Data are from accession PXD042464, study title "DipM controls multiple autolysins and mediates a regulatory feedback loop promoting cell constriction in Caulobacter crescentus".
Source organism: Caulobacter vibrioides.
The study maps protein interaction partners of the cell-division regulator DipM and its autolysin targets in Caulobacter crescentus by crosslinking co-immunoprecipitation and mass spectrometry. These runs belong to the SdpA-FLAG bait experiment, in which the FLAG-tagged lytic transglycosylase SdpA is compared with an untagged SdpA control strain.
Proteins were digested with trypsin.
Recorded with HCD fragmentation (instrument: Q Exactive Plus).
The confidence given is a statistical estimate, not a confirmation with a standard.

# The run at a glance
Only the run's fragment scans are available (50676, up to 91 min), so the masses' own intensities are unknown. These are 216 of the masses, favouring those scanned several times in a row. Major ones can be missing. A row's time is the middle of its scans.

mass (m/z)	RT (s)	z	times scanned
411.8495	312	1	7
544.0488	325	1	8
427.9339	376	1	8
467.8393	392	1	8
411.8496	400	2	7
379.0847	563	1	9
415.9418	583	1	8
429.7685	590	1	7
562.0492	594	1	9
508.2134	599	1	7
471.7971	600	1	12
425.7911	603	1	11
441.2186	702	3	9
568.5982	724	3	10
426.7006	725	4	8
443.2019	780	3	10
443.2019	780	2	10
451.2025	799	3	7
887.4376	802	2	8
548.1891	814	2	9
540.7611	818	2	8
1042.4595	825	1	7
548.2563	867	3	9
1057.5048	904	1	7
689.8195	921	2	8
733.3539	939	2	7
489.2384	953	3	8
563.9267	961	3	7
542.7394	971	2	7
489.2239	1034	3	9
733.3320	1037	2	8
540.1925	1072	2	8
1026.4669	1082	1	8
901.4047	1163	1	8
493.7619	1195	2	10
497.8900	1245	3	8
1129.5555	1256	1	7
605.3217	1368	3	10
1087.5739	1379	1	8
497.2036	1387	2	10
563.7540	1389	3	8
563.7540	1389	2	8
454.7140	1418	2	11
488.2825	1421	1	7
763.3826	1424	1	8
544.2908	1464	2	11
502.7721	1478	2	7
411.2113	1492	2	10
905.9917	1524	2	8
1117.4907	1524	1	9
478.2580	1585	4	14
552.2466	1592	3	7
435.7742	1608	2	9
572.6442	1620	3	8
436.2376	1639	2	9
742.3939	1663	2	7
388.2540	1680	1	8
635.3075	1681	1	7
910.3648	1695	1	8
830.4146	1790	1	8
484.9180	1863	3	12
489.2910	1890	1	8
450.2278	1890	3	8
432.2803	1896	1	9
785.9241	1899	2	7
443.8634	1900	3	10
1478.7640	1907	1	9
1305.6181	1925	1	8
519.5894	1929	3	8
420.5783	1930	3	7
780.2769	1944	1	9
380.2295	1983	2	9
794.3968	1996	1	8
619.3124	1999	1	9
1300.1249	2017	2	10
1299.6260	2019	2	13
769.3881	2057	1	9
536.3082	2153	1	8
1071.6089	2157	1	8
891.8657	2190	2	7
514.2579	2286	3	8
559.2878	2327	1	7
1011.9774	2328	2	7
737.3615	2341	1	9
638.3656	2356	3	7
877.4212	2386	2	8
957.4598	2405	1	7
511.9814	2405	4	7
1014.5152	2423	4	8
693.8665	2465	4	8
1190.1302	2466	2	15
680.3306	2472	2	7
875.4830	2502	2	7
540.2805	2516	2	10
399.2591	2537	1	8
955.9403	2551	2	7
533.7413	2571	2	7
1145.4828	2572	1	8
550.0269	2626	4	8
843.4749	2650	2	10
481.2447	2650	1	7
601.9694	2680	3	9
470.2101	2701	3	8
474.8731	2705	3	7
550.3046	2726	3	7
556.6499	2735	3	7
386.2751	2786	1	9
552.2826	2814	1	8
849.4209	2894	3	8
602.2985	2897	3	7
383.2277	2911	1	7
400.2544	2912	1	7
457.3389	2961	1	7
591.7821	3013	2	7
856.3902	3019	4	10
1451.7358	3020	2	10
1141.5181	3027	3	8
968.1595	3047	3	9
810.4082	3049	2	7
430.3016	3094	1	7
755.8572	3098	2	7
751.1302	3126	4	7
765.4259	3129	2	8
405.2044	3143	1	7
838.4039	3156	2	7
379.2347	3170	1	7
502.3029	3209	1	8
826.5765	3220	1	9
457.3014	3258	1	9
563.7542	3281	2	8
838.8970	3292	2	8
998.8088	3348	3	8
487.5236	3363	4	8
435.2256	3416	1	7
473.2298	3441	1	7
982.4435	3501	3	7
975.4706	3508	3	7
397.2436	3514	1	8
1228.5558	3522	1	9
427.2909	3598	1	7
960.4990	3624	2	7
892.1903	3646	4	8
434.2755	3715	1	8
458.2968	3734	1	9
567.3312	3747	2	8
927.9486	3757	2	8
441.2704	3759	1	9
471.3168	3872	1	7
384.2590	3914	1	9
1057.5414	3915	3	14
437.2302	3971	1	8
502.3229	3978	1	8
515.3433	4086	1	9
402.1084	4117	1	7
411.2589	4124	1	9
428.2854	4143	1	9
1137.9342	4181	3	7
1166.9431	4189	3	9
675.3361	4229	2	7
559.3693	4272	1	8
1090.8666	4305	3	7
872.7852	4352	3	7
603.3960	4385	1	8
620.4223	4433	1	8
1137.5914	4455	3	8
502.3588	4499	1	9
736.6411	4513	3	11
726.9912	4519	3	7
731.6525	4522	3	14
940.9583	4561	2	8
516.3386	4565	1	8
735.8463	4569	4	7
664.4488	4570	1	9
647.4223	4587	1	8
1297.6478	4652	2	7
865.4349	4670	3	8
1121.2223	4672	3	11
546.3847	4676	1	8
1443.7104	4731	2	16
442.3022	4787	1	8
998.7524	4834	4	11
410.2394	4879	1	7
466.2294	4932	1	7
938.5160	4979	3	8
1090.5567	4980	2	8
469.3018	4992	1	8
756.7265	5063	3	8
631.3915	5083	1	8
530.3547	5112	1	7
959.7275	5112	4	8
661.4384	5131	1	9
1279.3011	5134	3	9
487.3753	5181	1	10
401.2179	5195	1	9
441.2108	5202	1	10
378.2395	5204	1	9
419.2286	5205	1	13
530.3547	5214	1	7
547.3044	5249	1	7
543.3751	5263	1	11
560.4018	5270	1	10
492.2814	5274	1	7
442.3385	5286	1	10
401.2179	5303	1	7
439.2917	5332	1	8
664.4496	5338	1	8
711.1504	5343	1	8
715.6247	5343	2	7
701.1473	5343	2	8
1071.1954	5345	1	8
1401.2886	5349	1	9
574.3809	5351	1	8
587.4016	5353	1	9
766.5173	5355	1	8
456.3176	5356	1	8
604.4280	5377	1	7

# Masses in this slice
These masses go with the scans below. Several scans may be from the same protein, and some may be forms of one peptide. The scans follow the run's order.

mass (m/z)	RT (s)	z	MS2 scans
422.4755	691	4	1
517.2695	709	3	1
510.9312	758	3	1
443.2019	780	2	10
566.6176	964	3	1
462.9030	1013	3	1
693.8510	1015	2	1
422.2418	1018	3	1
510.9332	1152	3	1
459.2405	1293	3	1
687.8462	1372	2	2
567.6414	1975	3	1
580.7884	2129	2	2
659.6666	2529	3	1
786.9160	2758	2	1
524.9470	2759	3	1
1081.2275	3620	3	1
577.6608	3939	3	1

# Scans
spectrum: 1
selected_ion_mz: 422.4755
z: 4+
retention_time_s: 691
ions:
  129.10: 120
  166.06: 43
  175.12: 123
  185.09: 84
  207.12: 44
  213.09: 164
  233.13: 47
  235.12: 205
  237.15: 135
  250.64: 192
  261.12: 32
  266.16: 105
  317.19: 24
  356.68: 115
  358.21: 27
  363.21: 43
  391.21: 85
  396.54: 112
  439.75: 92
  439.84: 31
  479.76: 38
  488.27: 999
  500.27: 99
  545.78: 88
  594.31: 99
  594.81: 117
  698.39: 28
Matched peaks: y1 +R at 175.12, y4 2+ +AAR at 237.15, y7 2+ +YLE at 439.75, y8 2+ +P at 488.27, y9 2+ +D at 545.78, y10 2+ +P at 594.31, y10 3+ at 396.54, b2 +HK at 266.16, b3 +P at 363.21, b4 +H at 500.27, b4 2+ at 250.64, b6 2+ +PD at 356.68, y6-NH3 at 698.39, y8-NH3 2+ at 479.76, int PD-CO at 185.09, int PH-CO at 207.12, int PD at 213.09, int PY-CO at 233.13, int PH at 235.12, int PY at 261.12, y10 2+ isotope at 594.81
Ranked matches:
1. HKPHPDPYLEAARR 99%
From: Phosphatase/phosphohexomutase family protein (CCNA_02181, A0A0H3C8E9)

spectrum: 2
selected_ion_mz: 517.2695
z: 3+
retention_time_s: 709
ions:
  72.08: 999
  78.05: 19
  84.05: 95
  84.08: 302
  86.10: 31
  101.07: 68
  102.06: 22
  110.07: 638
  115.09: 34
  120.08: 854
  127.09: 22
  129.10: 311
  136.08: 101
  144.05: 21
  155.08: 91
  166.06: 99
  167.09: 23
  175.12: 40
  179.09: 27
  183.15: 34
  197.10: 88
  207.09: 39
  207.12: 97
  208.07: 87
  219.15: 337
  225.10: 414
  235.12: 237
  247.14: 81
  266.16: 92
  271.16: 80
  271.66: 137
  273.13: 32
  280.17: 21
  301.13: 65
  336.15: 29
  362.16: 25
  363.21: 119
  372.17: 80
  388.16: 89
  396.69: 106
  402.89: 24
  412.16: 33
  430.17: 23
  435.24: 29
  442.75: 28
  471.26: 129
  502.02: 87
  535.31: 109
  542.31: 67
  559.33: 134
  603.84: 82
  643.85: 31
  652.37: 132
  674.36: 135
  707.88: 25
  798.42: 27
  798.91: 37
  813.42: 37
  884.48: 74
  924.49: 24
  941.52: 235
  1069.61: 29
Matched peaks: -
Ranked matches: no confident match

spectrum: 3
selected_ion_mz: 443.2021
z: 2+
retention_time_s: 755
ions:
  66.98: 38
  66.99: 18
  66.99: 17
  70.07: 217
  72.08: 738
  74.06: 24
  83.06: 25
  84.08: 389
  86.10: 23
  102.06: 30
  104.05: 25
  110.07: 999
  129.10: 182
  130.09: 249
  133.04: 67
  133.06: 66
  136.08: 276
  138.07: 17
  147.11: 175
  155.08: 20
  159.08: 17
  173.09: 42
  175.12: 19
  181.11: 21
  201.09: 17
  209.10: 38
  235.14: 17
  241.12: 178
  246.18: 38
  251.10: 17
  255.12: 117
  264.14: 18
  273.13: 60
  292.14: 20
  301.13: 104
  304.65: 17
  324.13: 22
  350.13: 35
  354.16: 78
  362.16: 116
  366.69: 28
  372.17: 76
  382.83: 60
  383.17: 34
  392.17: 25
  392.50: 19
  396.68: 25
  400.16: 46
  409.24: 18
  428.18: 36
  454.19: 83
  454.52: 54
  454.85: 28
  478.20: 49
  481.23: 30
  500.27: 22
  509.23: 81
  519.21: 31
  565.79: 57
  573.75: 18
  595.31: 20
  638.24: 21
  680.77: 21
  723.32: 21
Matched peaks: -
Ranked matches: unassigned

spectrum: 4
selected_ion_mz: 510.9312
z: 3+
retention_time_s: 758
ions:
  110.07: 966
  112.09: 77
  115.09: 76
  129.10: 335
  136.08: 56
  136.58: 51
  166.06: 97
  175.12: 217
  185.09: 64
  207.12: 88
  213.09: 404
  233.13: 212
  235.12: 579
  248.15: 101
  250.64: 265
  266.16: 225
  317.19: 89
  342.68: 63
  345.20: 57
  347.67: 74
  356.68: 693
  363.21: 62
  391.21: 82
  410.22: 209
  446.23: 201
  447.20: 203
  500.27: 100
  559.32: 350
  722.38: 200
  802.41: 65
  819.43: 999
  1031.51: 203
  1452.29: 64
Relative to scan 1, the neutral mass is about 156.10 Da lighter. Recurring here: scan 1's b2, b3, b4, b4 2+, b6 2+ and y1. Shifted by that mass, divided by the ion's charge: that scan's y8 2+ to 410.22 (y7 2+ here).
Matched peaks: y1 +R at 175.12, y3 +AA at 317.19, y4 +E at 446.23, y5 +L at 559.32, y6 +Y at 722.38, y7 +P at 819.43, y7 2+ at 410.22, y9 +PD at 1031.51, b2 +HK at 266.16, b3 +P at 363.21, b4 +H at 500.27, b4 2+ at 250.64, b6 2+ +PD at 356.68, y7-NH3 at 802.41, b2-H2O at 248.15, b3-H2O at 345.20, b6-H2O 2+ at 347.67, int PD-CO at 185.09, int PH-CO at 207.12, int PD at 213.09, int PH at 235.12, int PHPD at 447.20, immonium H at 110.07, immonium R-NH3 at 112.09, immonium Y at 136.08
Ranked matches:
1. HKPHPDPYLEAAR 99%
From: Phosphatase/phosphohexomutase family protein (CCNA_02181, A0A0H3C8E9)

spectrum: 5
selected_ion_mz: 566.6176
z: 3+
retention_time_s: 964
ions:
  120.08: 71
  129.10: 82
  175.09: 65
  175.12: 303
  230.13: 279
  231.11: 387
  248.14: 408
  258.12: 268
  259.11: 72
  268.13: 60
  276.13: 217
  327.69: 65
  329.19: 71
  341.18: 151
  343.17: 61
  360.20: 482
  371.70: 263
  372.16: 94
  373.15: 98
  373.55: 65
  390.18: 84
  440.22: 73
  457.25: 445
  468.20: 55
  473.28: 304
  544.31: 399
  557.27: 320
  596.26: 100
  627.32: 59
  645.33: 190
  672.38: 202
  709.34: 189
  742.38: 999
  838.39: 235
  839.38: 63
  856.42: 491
Matched peaks: y1 +R at 175.12, y3 +GQ at 360.20, y4 +I at 473.28, y6 +QA at 672.38, b4 at 468.20, b5 +Q at 596.26, b6 +I at 709.34, b7 +E at 838.39, y3-NH3 at 343.17, a2 at 175.09
Ranked matches:
1. AMQHQIESTQAIGQR 99%
From: Intermediate filament-like cell shape determinant creS (creS, A0A0H3CD98)

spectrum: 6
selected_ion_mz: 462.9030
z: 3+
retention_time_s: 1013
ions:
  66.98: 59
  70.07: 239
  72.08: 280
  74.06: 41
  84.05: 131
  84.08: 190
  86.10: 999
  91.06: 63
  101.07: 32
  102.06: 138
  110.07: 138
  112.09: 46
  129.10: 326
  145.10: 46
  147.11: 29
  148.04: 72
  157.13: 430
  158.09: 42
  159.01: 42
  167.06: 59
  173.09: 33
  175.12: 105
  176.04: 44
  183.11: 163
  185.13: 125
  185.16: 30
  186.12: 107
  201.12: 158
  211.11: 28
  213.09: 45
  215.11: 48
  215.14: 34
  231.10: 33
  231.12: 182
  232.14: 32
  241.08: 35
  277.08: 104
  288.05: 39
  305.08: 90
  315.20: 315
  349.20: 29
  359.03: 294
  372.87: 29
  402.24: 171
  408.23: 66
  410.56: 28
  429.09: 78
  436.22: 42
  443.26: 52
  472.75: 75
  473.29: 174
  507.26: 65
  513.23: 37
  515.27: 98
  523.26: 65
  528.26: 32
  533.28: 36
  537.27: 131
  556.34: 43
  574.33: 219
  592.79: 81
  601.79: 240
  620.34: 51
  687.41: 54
Matched peaks: y1 +R at 175.12, y5 2+ at 315.20, y7 2+ +AD at 408.23, y8 2+ +E at 472.75, y9 2+ +E at 537.27, y10 2+ +E at 601.79, b2 +AL at 185.13, y1-NH3 at 158.09, y9-H2O 2+ at 528.26, y10-H2O 2+ at 592.79, a2 at 157.13, immonium E-H2O at 84.05, immonium L/I at 86.10, immonium Q at 101.07, immonium E at 102.06, immonium R-NH3 at 112.09
Ranked matches:
1. ALEEEADGLRQR 99%
From: Intermediate filament-like cell shape determinant creS (creS, A0A0H3CD98)
Probable co-eluting peptide: EVGKHPDDGKVITAGLGR (4+, m/z 463.00): y4 at 402.24, y5 at 473.29, y6 at 574.33, y7 at 687.41

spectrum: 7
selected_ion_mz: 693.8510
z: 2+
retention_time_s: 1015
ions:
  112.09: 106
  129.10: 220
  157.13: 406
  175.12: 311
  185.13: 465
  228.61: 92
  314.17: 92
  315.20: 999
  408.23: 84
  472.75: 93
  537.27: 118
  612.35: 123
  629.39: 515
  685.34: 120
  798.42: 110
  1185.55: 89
The same neutral mass as scan 6, at another charge and at about the same time. Shared peaks include scan 6's b2, y1, y7 2+, y8 2+ and y9 2+.
Matched peaks: y1 +R at 175.12, y5 at 629.39, y7 2+ +AD at 408.23, y8 2+ +E at 472.75, y9 2+ +E at 537.27, b2 +AL at 185.13, b3 +E at 314.17, y5-NH3 at 612.35, y7-NH3 at 798.42, y10-NH3 at 1185.55, a2 at 157.13, parent-NH3 2+ at 685.34, immonium R-NH3 at 112.09
Ranked matches:
1. ALEEEADGLRQR 99%
From: Intermediate filament-like cell shape determinant creS (creS, A0A0H3CD98)

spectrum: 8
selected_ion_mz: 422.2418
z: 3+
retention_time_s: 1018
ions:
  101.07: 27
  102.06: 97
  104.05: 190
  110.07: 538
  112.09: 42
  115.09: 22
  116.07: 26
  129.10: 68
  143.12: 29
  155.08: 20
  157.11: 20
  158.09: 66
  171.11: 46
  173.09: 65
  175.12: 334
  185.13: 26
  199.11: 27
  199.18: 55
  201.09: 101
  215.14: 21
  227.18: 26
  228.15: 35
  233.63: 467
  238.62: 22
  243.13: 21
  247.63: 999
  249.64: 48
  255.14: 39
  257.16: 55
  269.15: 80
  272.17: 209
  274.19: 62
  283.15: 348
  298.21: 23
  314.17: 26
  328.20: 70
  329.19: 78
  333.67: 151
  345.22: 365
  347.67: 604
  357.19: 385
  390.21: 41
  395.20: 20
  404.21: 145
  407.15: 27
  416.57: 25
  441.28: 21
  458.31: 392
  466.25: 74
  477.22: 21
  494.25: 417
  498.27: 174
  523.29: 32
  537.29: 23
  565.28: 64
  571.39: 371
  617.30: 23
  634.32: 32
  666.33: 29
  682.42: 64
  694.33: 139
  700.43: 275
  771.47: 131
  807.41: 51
Matched peaks: y1 +R at 175.12, y2 +V at 274.19, y3 +A at 345.22, y4 +I at 458.31, y5 +L at 571.39, y6 +E at 700.43, y7 +A at 771.47, b2 +RA at 228.15, b3 +E at 357.19, b4 +H at 494.25, b4 2+ at 247.63, b5 +A at 565.28, b5 2+ at 283.15, b6 +E at 694.33, b6 2+ at 347.67, b7 +L at 807.41, b7 2+ at 404.21, y1-H2O at 157.11, y1-NH3 at 158.09, y2-NH3 at 257.16, y3-NH3 at 328.20, y4-NH3 at 441.28, y6-H2O at 682.42, b4-NH3 at 477.22, b4-H2O 2+ at 238.62, b7-H2O 2+ at 395.20, b10-NH3 2+ at 537.29, a3 at 329.19, a4 at 466.25, a6 at 666.33, int AV-CO at 143.12, int AV at 171.11, int AE-CO at 173.09, int IA at 185.13, int LI-CO at 199.18, int AE at 201.09, int EL-CO at 215.14, int LI at 227.18, int EL at 243.13, int LIA at 298.21, int AEL at 314.17, immonium E at 102.06, immonium H at 110.07, immonium R-NH3 at 112.09
Ranked matches:
1. RAEHAELIAVR 99%
From: Intermediate filament-like cell shape determinant creS (creS, A0A0H3CD98)

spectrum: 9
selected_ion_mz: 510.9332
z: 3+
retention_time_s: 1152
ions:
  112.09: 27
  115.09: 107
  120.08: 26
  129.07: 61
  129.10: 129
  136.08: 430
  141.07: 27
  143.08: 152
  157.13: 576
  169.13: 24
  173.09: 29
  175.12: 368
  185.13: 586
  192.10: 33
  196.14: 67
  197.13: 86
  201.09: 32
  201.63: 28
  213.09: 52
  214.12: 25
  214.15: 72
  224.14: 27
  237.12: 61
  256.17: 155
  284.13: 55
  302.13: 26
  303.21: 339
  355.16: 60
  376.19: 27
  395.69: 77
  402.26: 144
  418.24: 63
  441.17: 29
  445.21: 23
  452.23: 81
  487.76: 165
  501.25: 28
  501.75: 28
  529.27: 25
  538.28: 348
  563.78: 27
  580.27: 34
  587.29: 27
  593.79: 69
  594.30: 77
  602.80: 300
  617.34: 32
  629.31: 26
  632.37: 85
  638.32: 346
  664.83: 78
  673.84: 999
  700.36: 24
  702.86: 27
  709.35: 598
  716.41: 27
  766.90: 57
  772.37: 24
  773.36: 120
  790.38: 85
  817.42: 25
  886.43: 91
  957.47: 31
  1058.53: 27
Matched peaks: y1 +R at 175.12, y3 +AR at 402.26, y3 2+ at 201.63, y7 at 790.38, y7 2+ at 395.69, y8 2+ +L at 452.23, y9 2+ +A at 487.76, y10 2+ +T at 538.28, y11 2+ +E at 602.80, y12 2+ +A at 638.32, y13 2+ +A at 673.84, y14 2+ +A at 709.35, b2 +LA at 185.13, b3 +A at 256.17, y5-NH3 at 587.29, y7-H2O at 772.37, y7-NH3 at 773.36, y8-NH3 at 886.43, y9-NH3 at 957.47, y10-NH3 at 1058.53, y10-H2O 2+ at 529.27, y11-H2O 2+ at 593.79, y12-H2O 2+ at 629.31, y13-H2O 2+ at 664.83, a2 at 157.13, int AA-CO at 115.09, int AA at 143.08, int TA at 173.09, int AE at 201.09, int AAA at 214.12, int AET-H2O at 284.13, int AET at 302.13, immonium R-NH3 at 112.09, y11-H2O 2+ isotope at 594.30
Ranked matches:
1. LAAAETALGESDARR 99%
From: Intermediate filament-like cell shape determinant creS (creS, A0A0H3CD98)

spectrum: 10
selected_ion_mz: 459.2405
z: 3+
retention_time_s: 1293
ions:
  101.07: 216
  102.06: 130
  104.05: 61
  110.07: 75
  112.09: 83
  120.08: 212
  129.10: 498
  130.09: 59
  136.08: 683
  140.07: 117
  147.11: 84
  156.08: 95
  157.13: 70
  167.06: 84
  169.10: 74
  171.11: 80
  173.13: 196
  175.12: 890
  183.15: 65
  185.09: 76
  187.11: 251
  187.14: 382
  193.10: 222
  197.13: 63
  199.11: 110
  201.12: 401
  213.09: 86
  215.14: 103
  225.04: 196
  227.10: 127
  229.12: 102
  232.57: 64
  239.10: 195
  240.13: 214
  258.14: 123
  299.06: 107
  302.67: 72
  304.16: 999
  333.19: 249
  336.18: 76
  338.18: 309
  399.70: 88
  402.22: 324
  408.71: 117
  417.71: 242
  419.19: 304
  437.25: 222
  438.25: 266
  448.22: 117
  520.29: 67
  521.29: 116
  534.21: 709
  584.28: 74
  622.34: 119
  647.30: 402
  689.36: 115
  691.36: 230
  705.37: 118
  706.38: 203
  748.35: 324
Matched peaks: y1 +R at 175.12, y2 +E at 304.16, y3 +D at 419.19, y4 +D at 534.21, y5 +I at 647.30, y6 +T at 748.35, b2 +EK at 258.14, b2-H2O at 240.13, a1 at 102.06, immonium R-NH3 at 112.09
Ranked matches:
1. EKVASITIDDER 99%
From: Lon protease (lon, B8GX12)

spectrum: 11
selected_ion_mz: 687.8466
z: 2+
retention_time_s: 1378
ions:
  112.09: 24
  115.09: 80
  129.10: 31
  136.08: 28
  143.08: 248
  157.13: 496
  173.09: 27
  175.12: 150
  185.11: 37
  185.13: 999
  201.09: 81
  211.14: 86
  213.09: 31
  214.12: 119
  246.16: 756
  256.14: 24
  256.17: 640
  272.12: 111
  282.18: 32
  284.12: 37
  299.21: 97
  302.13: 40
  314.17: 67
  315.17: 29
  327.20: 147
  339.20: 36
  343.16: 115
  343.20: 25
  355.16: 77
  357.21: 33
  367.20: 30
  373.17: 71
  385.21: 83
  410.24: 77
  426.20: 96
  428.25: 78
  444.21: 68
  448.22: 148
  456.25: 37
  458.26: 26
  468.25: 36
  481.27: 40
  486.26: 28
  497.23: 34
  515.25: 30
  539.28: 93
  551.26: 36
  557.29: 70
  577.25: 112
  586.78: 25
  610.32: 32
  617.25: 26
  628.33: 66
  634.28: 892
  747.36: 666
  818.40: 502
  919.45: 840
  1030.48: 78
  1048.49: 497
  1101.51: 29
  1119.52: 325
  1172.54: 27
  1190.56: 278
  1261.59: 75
Against scan 9, this peptide measures about 156.10 Da lighter. Shared peaks include that scan's b2, b3 and y1. Shifted by that mass: that scan's y3 to 246.16 (y2 here), y7 to 634.28 (y6 here).
Matched peaks: y1 +R at 175.12, y2 +A at 246.16, y4 +SD at 448.22, y5 +E at 577.25, y6 +G at 634.28, y7 +L at 747.36, y8 +A at 818.40, y9 +T at 919.45, y10 +E at 1048.49, y11 +A at 1119.52, y12 +A at 1190.56, b2 +LA at 185.13, b3 +A at 256.17, b4 +A at 327.20, b5 +E at 456.25, b6 +T at 557.29, b7 +A at 628.33, y6-NH3 at 617.25, y10-H2O at 1030.48, y11-H2O at 1101.51, y11-H2O 2+ at 551.26, y12-H2O 2+ at 586.78, b6-H2O at 539.28, b7-H2O at 610.32, a2 at 157.13, a4 at 299.21, a5 at 428.25, int AA-CO at 115.09, int AA at 143.08, int TA at 173.09, int AE at 201.09, int AAA at 214.12, int AAE at 272.12, int AET-H2O at 284.12, int AET at 302.13, int AAAE at 343.16, int AAET at 373.17, immonium R-NH3 at 112.09
Ranked matches:
1. LAAAETALGESDAR 99%
From: Intermediate filament-like cell shape determinant creS (creS, A0A0H3CD98)

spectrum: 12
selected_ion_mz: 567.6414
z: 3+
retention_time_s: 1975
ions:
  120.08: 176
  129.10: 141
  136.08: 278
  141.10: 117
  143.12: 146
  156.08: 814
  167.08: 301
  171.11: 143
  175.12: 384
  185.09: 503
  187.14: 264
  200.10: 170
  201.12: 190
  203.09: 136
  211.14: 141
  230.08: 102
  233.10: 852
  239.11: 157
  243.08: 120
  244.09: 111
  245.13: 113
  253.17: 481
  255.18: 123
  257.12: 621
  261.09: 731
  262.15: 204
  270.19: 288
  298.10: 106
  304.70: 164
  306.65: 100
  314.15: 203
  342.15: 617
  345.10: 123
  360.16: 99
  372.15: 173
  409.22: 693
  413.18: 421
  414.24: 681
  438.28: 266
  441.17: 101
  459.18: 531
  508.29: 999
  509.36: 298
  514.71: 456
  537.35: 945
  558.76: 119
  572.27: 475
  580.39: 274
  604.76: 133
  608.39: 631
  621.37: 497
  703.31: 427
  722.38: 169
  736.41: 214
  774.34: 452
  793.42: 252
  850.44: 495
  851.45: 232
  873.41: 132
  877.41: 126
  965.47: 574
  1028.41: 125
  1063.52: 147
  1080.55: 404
Matched peaks: y1 +R at 175.12, y2 +S at 262.15, y3 +F at 409.22, y4 +V at 508.29, y5 +I at 621.37, y7 +GD at 793.42, y8 +G at 850.44, y9 +D at 965.47, b2 +IR at 270.19, b4 +PA at 438.28, b5 +V at 537.35, b6 +A at 608.39, b6 2+ at 304.70, b11 at 1080.55, y2-NH3 at 245.13, b2-NH3 at 253.17, b11-NH3 at 1063.52, a5 at 509.36, a6 at 580.39, int DGG at 230.08, int DGGD at 345.10, immonium F at 120.08
Ranked matches:
1. IRPAVAQDGGDIVFSR 99%
From: Mitochondrial-type Fe-S cluster assembly protein NFU (CCNA_00060, A0A0H3C5V1)

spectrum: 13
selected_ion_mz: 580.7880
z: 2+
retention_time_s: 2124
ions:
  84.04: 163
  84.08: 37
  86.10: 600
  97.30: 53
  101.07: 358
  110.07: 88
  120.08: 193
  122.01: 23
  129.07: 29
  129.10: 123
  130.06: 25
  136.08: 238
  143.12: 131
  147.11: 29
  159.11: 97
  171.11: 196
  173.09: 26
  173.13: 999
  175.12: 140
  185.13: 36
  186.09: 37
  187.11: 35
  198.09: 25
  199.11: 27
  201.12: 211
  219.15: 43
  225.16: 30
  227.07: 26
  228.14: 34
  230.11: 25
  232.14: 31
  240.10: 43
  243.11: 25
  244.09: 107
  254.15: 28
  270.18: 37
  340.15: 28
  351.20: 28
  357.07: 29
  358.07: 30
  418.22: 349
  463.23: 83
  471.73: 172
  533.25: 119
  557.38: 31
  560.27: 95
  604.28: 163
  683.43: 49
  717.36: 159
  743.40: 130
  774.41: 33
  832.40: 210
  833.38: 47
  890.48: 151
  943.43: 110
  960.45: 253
Matched peaks: y1 +R at 175.12, y2 +G at 232.14, y3 +W at 418.22, y4 +D at 533.25, y5 +A at 604.28, y6 +L at 717.36, y7 +D at 832.40, y8 +Q at 960.45, b2 +TV at 201.12, y8-NH3 at 943.43, y8-H2O 2+ at 471.73, a2 at 173.13, int LA at 185.13, int QD at 244.09, immonium Q-NH3 at 84.04, immonium L/I at 86.10, immonium Q at 101.07
Ranked matches:
1. TVQDLADWGR 99%
From: 3'(2'),5'-bisphosphate nucleotidase CysQ (cysQ, A0A0H3CCK9)

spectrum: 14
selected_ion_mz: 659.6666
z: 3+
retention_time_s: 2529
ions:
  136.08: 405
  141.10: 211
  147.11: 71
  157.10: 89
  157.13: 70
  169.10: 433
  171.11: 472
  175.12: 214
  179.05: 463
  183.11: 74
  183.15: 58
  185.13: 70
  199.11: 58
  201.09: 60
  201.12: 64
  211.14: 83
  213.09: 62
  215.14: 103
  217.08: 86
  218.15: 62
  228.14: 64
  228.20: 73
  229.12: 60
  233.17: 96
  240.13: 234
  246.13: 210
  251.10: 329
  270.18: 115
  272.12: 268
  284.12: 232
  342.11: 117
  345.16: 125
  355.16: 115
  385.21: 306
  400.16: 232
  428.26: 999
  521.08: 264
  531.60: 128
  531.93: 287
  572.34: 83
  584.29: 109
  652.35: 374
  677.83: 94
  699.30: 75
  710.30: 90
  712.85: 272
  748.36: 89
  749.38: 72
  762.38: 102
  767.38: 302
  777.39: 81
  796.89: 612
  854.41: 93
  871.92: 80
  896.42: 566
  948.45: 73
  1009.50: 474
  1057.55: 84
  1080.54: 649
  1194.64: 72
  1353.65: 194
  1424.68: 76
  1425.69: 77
Matched peaks: y1 +R at 175.12, y4 +PGV at 428.26, y6 +SH at 652.35, y7 +D at 767.38, y8 +E at 896.42, y9 +L at 1009.50, y10 +A at 1080.54, y12 +C(cam)L at 1353.65, y13 +A at 1424.68, y13 2+ at 712.85, y14 2+ +A at 748.36, y15 2+ +P at 796.89, y16 2+ +D at 854.41, b2 +IG at 171.11, b3 +V at 270.18, b4 +D at 385.21, y7-H2O at 749.38, int PA-CO at 141.10, int GV at 157.10, int LA-CO at 157.13, int PA at 169.10, int LA at 185.13, int DP at 213.09, int PAA at 240.13, int GVD at 272.12, int DPA at 284.12, int AC(cam)L at 345.16, int DPAA at 355.16, int PAAC(cam) at 400.16, y13 isotope at 1425.69
Ranked matches:
1. IGVDPAAC(cam)LALEDSHPGVR 99%
From: Phosphatase/phosphohexomutase family protein (CCNA_02181, A0A0H3C8E9)

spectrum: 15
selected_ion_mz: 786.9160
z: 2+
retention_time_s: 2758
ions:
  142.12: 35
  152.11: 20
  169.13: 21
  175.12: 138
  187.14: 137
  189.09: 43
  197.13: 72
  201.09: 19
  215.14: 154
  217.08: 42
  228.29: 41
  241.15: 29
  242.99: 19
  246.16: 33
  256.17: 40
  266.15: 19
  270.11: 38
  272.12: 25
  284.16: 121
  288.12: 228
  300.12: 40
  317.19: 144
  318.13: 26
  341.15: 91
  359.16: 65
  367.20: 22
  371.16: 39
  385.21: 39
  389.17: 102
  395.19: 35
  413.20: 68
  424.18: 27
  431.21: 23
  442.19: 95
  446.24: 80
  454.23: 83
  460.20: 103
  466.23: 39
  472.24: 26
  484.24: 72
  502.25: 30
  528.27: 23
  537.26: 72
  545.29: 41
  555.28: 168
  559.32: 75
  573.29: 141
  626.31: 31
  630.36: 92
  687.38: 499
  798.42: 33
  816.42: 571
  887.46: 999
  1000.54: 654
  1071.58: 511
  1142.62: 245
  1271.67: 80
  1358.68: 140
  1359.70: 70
Matched peaks: y1 +R at 175.12, y2 +A at 246.16, y3 +A at 317.19, y4 +E at 446.24, y5 +L at 559.32, y6 +A at 630.36, y7 +G at 687.38, y8 +E at 816.42, y9 +A at 887.46, y10 +L at 1000.54, y11 +A at 1071.58, y12 +A at 1142.62, y13 +E at 1271.67, y14 +S at 1358.68, b2 +LT at 215.14, b4 +SE at 431.21, b5 +A at 502.25, b6 +A at 573.29, y8-H2O at 798.42, b2-H2O at 197.13, b3-H2O at 284.16, b4-H2O at 413.20, b5-H2O at 484.24, b6-H2O at 555.28, a2 at 187.14, a6 at 545.29, int TS at 189.09, int EA at 201.09, int SE at 217.08, int AAL at 256.17, int SEA-H2O at 270.11, int EAA at 272.12, int SEA at 288.12, int TSE-H2O at 300.12, int TSE at 318.13, int SEAA at 359.16, int EAAL at 385.21, int TSEA at 389.17
Ranked matches:
1. LTSEAALAEGALEAAR 99%
From: Intermediate filament-like cell shape determinant creS (creS, A0A0H3CD98)

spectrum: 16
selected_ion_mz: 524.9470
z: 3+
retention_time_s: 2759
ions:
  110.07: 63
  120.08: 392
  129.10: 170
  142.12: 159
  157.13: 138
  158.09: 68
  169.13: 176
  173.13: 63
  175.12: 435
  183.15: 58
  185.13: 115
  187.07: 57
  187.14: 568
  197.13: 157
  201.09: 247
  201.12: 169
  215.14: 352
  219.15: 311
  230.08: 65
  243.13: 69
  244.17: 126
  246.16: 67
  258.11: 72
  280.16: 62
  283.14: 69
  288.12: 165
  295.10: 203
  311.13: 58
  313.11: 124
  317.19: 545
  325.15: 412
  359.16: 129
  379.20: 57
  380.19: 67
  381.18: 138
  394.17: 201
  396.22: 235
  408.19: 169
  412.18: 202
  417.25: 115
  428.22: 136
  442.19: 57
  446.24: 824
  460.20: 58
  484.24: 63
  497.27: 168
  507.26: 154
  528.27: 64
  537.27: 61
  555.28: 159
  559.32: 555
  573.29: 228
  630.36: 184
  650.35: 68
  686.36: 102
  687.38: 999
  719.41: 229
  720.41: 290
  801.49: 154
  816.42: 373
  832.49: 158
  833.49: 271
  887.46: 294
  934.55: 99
The same neutral mass as scan 15, in a different charge state and at about the same time. The peaks in common include scan 15's y2, y3, y4, y5, y6, y7, y8 and y9.
Matched peaks: y1 +R at 175.12, y2 +A at 246.16, y3 +A at 317.19, y4 +E at 446.24, y5 +L at 559.32, y5 2+ at 280.16, y6 +A at 630.36, y7 +G at 687.38, y8 +E at 816.42, y9 +A at 887.46, b2 +LT at 215.14, b6 at 573.29, y1-NH3 at 158.09, y4-H2O at 428.22, b2-H2O at 197.13, b5-H2O at 484.24, b6-H2O at 555.28, a2 at 187.14, int AL-CO at 157.13, int AL at 185.13, int EG at 187.07, int EA at 201.09, int LE at 243.13, int AEG at 258.11, int SEA at 288.12, int SEAA at 359.16
Ranked matches:
1. LTSEAALAEGALEAAR 99%
From: Intermediate filament-like cell shape determinant creS (creS, A0A0H3CD98)

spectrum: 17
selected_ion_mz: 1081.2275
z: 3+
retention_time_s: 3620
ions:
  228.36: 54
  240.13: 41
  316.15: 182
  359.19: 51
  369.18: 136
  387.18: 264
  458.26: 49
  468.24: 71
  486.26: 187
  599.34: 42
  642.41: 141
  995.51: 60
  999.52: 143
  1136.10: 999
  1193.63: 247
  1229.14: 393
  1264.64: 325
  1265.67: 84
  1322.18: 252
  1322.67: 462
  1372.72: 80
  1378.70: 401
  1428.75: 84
Matched peaks: y5 at 642.41, y18 2+ at 995.51, y21 2+ +PIA at 1136.10, y22 2+ +D at 1193.63, y23 2+ +A at 1229.14, y24 2+ +A at 1264.64, y25 2+ +D at 1322.18, b4 at 387.18, b5 +V at 486.26, b6 +L at 599.34, b27 2+ at 1378.70, b3-H2O at 240.13, b4-H2O at 369.18, b5-H2O at 468.24, a4 at 359.19, a5 at 458.26, int VSE at 316.15
Ranked matches:
1. AVSEVLDAADPIAGEYTLEVSSPGIDRPLTR 90%
From: Ribosome maturation factor RimP (rimP, B8GX01)

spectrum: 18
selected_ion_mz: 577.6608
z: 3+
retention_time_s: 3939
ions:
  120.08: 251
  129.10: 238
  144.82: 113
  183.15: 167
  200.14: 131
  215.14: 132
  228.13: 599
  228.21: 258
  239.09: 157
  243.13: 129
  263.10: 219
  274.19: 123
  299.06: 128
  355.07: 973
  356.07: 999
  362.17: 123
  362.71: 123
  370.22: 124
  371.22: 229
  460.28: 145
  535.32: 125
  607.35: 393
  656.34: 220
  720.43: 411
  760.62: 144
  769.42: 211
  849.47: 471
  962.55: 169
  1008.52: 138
Matched peaks: y4 at 460.28, y5 +F at 607.35, y6 +I at 720.43, y7 +E at 849.47, y8 +L at 962.55, b6 at 656.34, b7 +L at 769.42, y1-H2O at 129.10, int FDV at 362.17, immonium F at 120.08
Ranked matches:
1. IGDKQNLLEIFDVVK 90%
From: Lon protease (lon, B8GX12)

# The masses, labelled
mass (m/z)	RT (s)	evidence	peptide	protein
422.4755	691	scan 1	HKPHPDPYLEAARR	Phosphatase/phosphohexomutase family protein (A0A0H3C8E9)
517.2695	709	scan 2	unlabelled	-
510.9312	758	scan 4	HKPHPDPYLEAAR	Phosphatase/phosphohexomutase family protein (A0A0H3C8E9)
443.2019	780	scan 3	unlabelled	-
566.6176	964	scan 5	AMQHQIESTQAIGQR	creS
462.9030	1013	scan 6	ALEEEADGLRQR	creS
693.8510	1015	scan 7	ALEEEADGLRQR	creS
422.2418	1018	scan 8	RAEHAELIAVR	creS
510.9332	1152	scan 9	LAAAETALGESDARR	creS
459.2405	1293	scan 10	EKVASITIDDER	lon
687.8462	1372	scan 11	LAAAETALGESDAR	creS
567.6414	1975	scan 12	IRPAVAQDGGDIVFSR	Mitochondrial-type Fe-S cluster assembly protein NFU (A0A0H3C5V1)
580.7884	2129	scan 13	TVQDLADWGR	cysQ
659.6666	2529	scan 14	IGVDPAAC(cam)LALEDSHPGVR	Phosphatase/phosphohexomutase family protein (A0A0H3C8E9)
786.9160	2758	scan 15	LTSEAALAEGALEAAR	creS
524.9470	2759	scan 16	LTSEAALAEGALEAAR	creS
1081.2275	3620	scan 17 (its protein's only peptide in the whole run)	AVSEVLDAADPIAGEYTLEVSSPGIDRPLTR	rimP (rests on one peptide)
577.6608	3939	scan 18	IGDKQNLLEIFDVVK	lon

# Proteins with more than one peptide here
- Scans 1, 4 and 14: 3 peptides of Phosphatase/phosphohexomutase family protein (CCNA_02181, A0A0H3C8E9). These scans cover residues 145-177 of its 221 residues.
- Scans 5, 6, 7, 8, 9, 11, 15 and 16: 6 peptides of Intermediate filament-like cell shape determinant creS (creS, A0A0H3CD98). These scans cover residues 27-41, 81-91, 115-129, 338-349 and 420-435 of its 457 residues.
- Scans 10 and 18: 2 peptides of Lon protease (lon, B8GX12). These scans cover residues 173-187 and 558-569 of its 799 residues.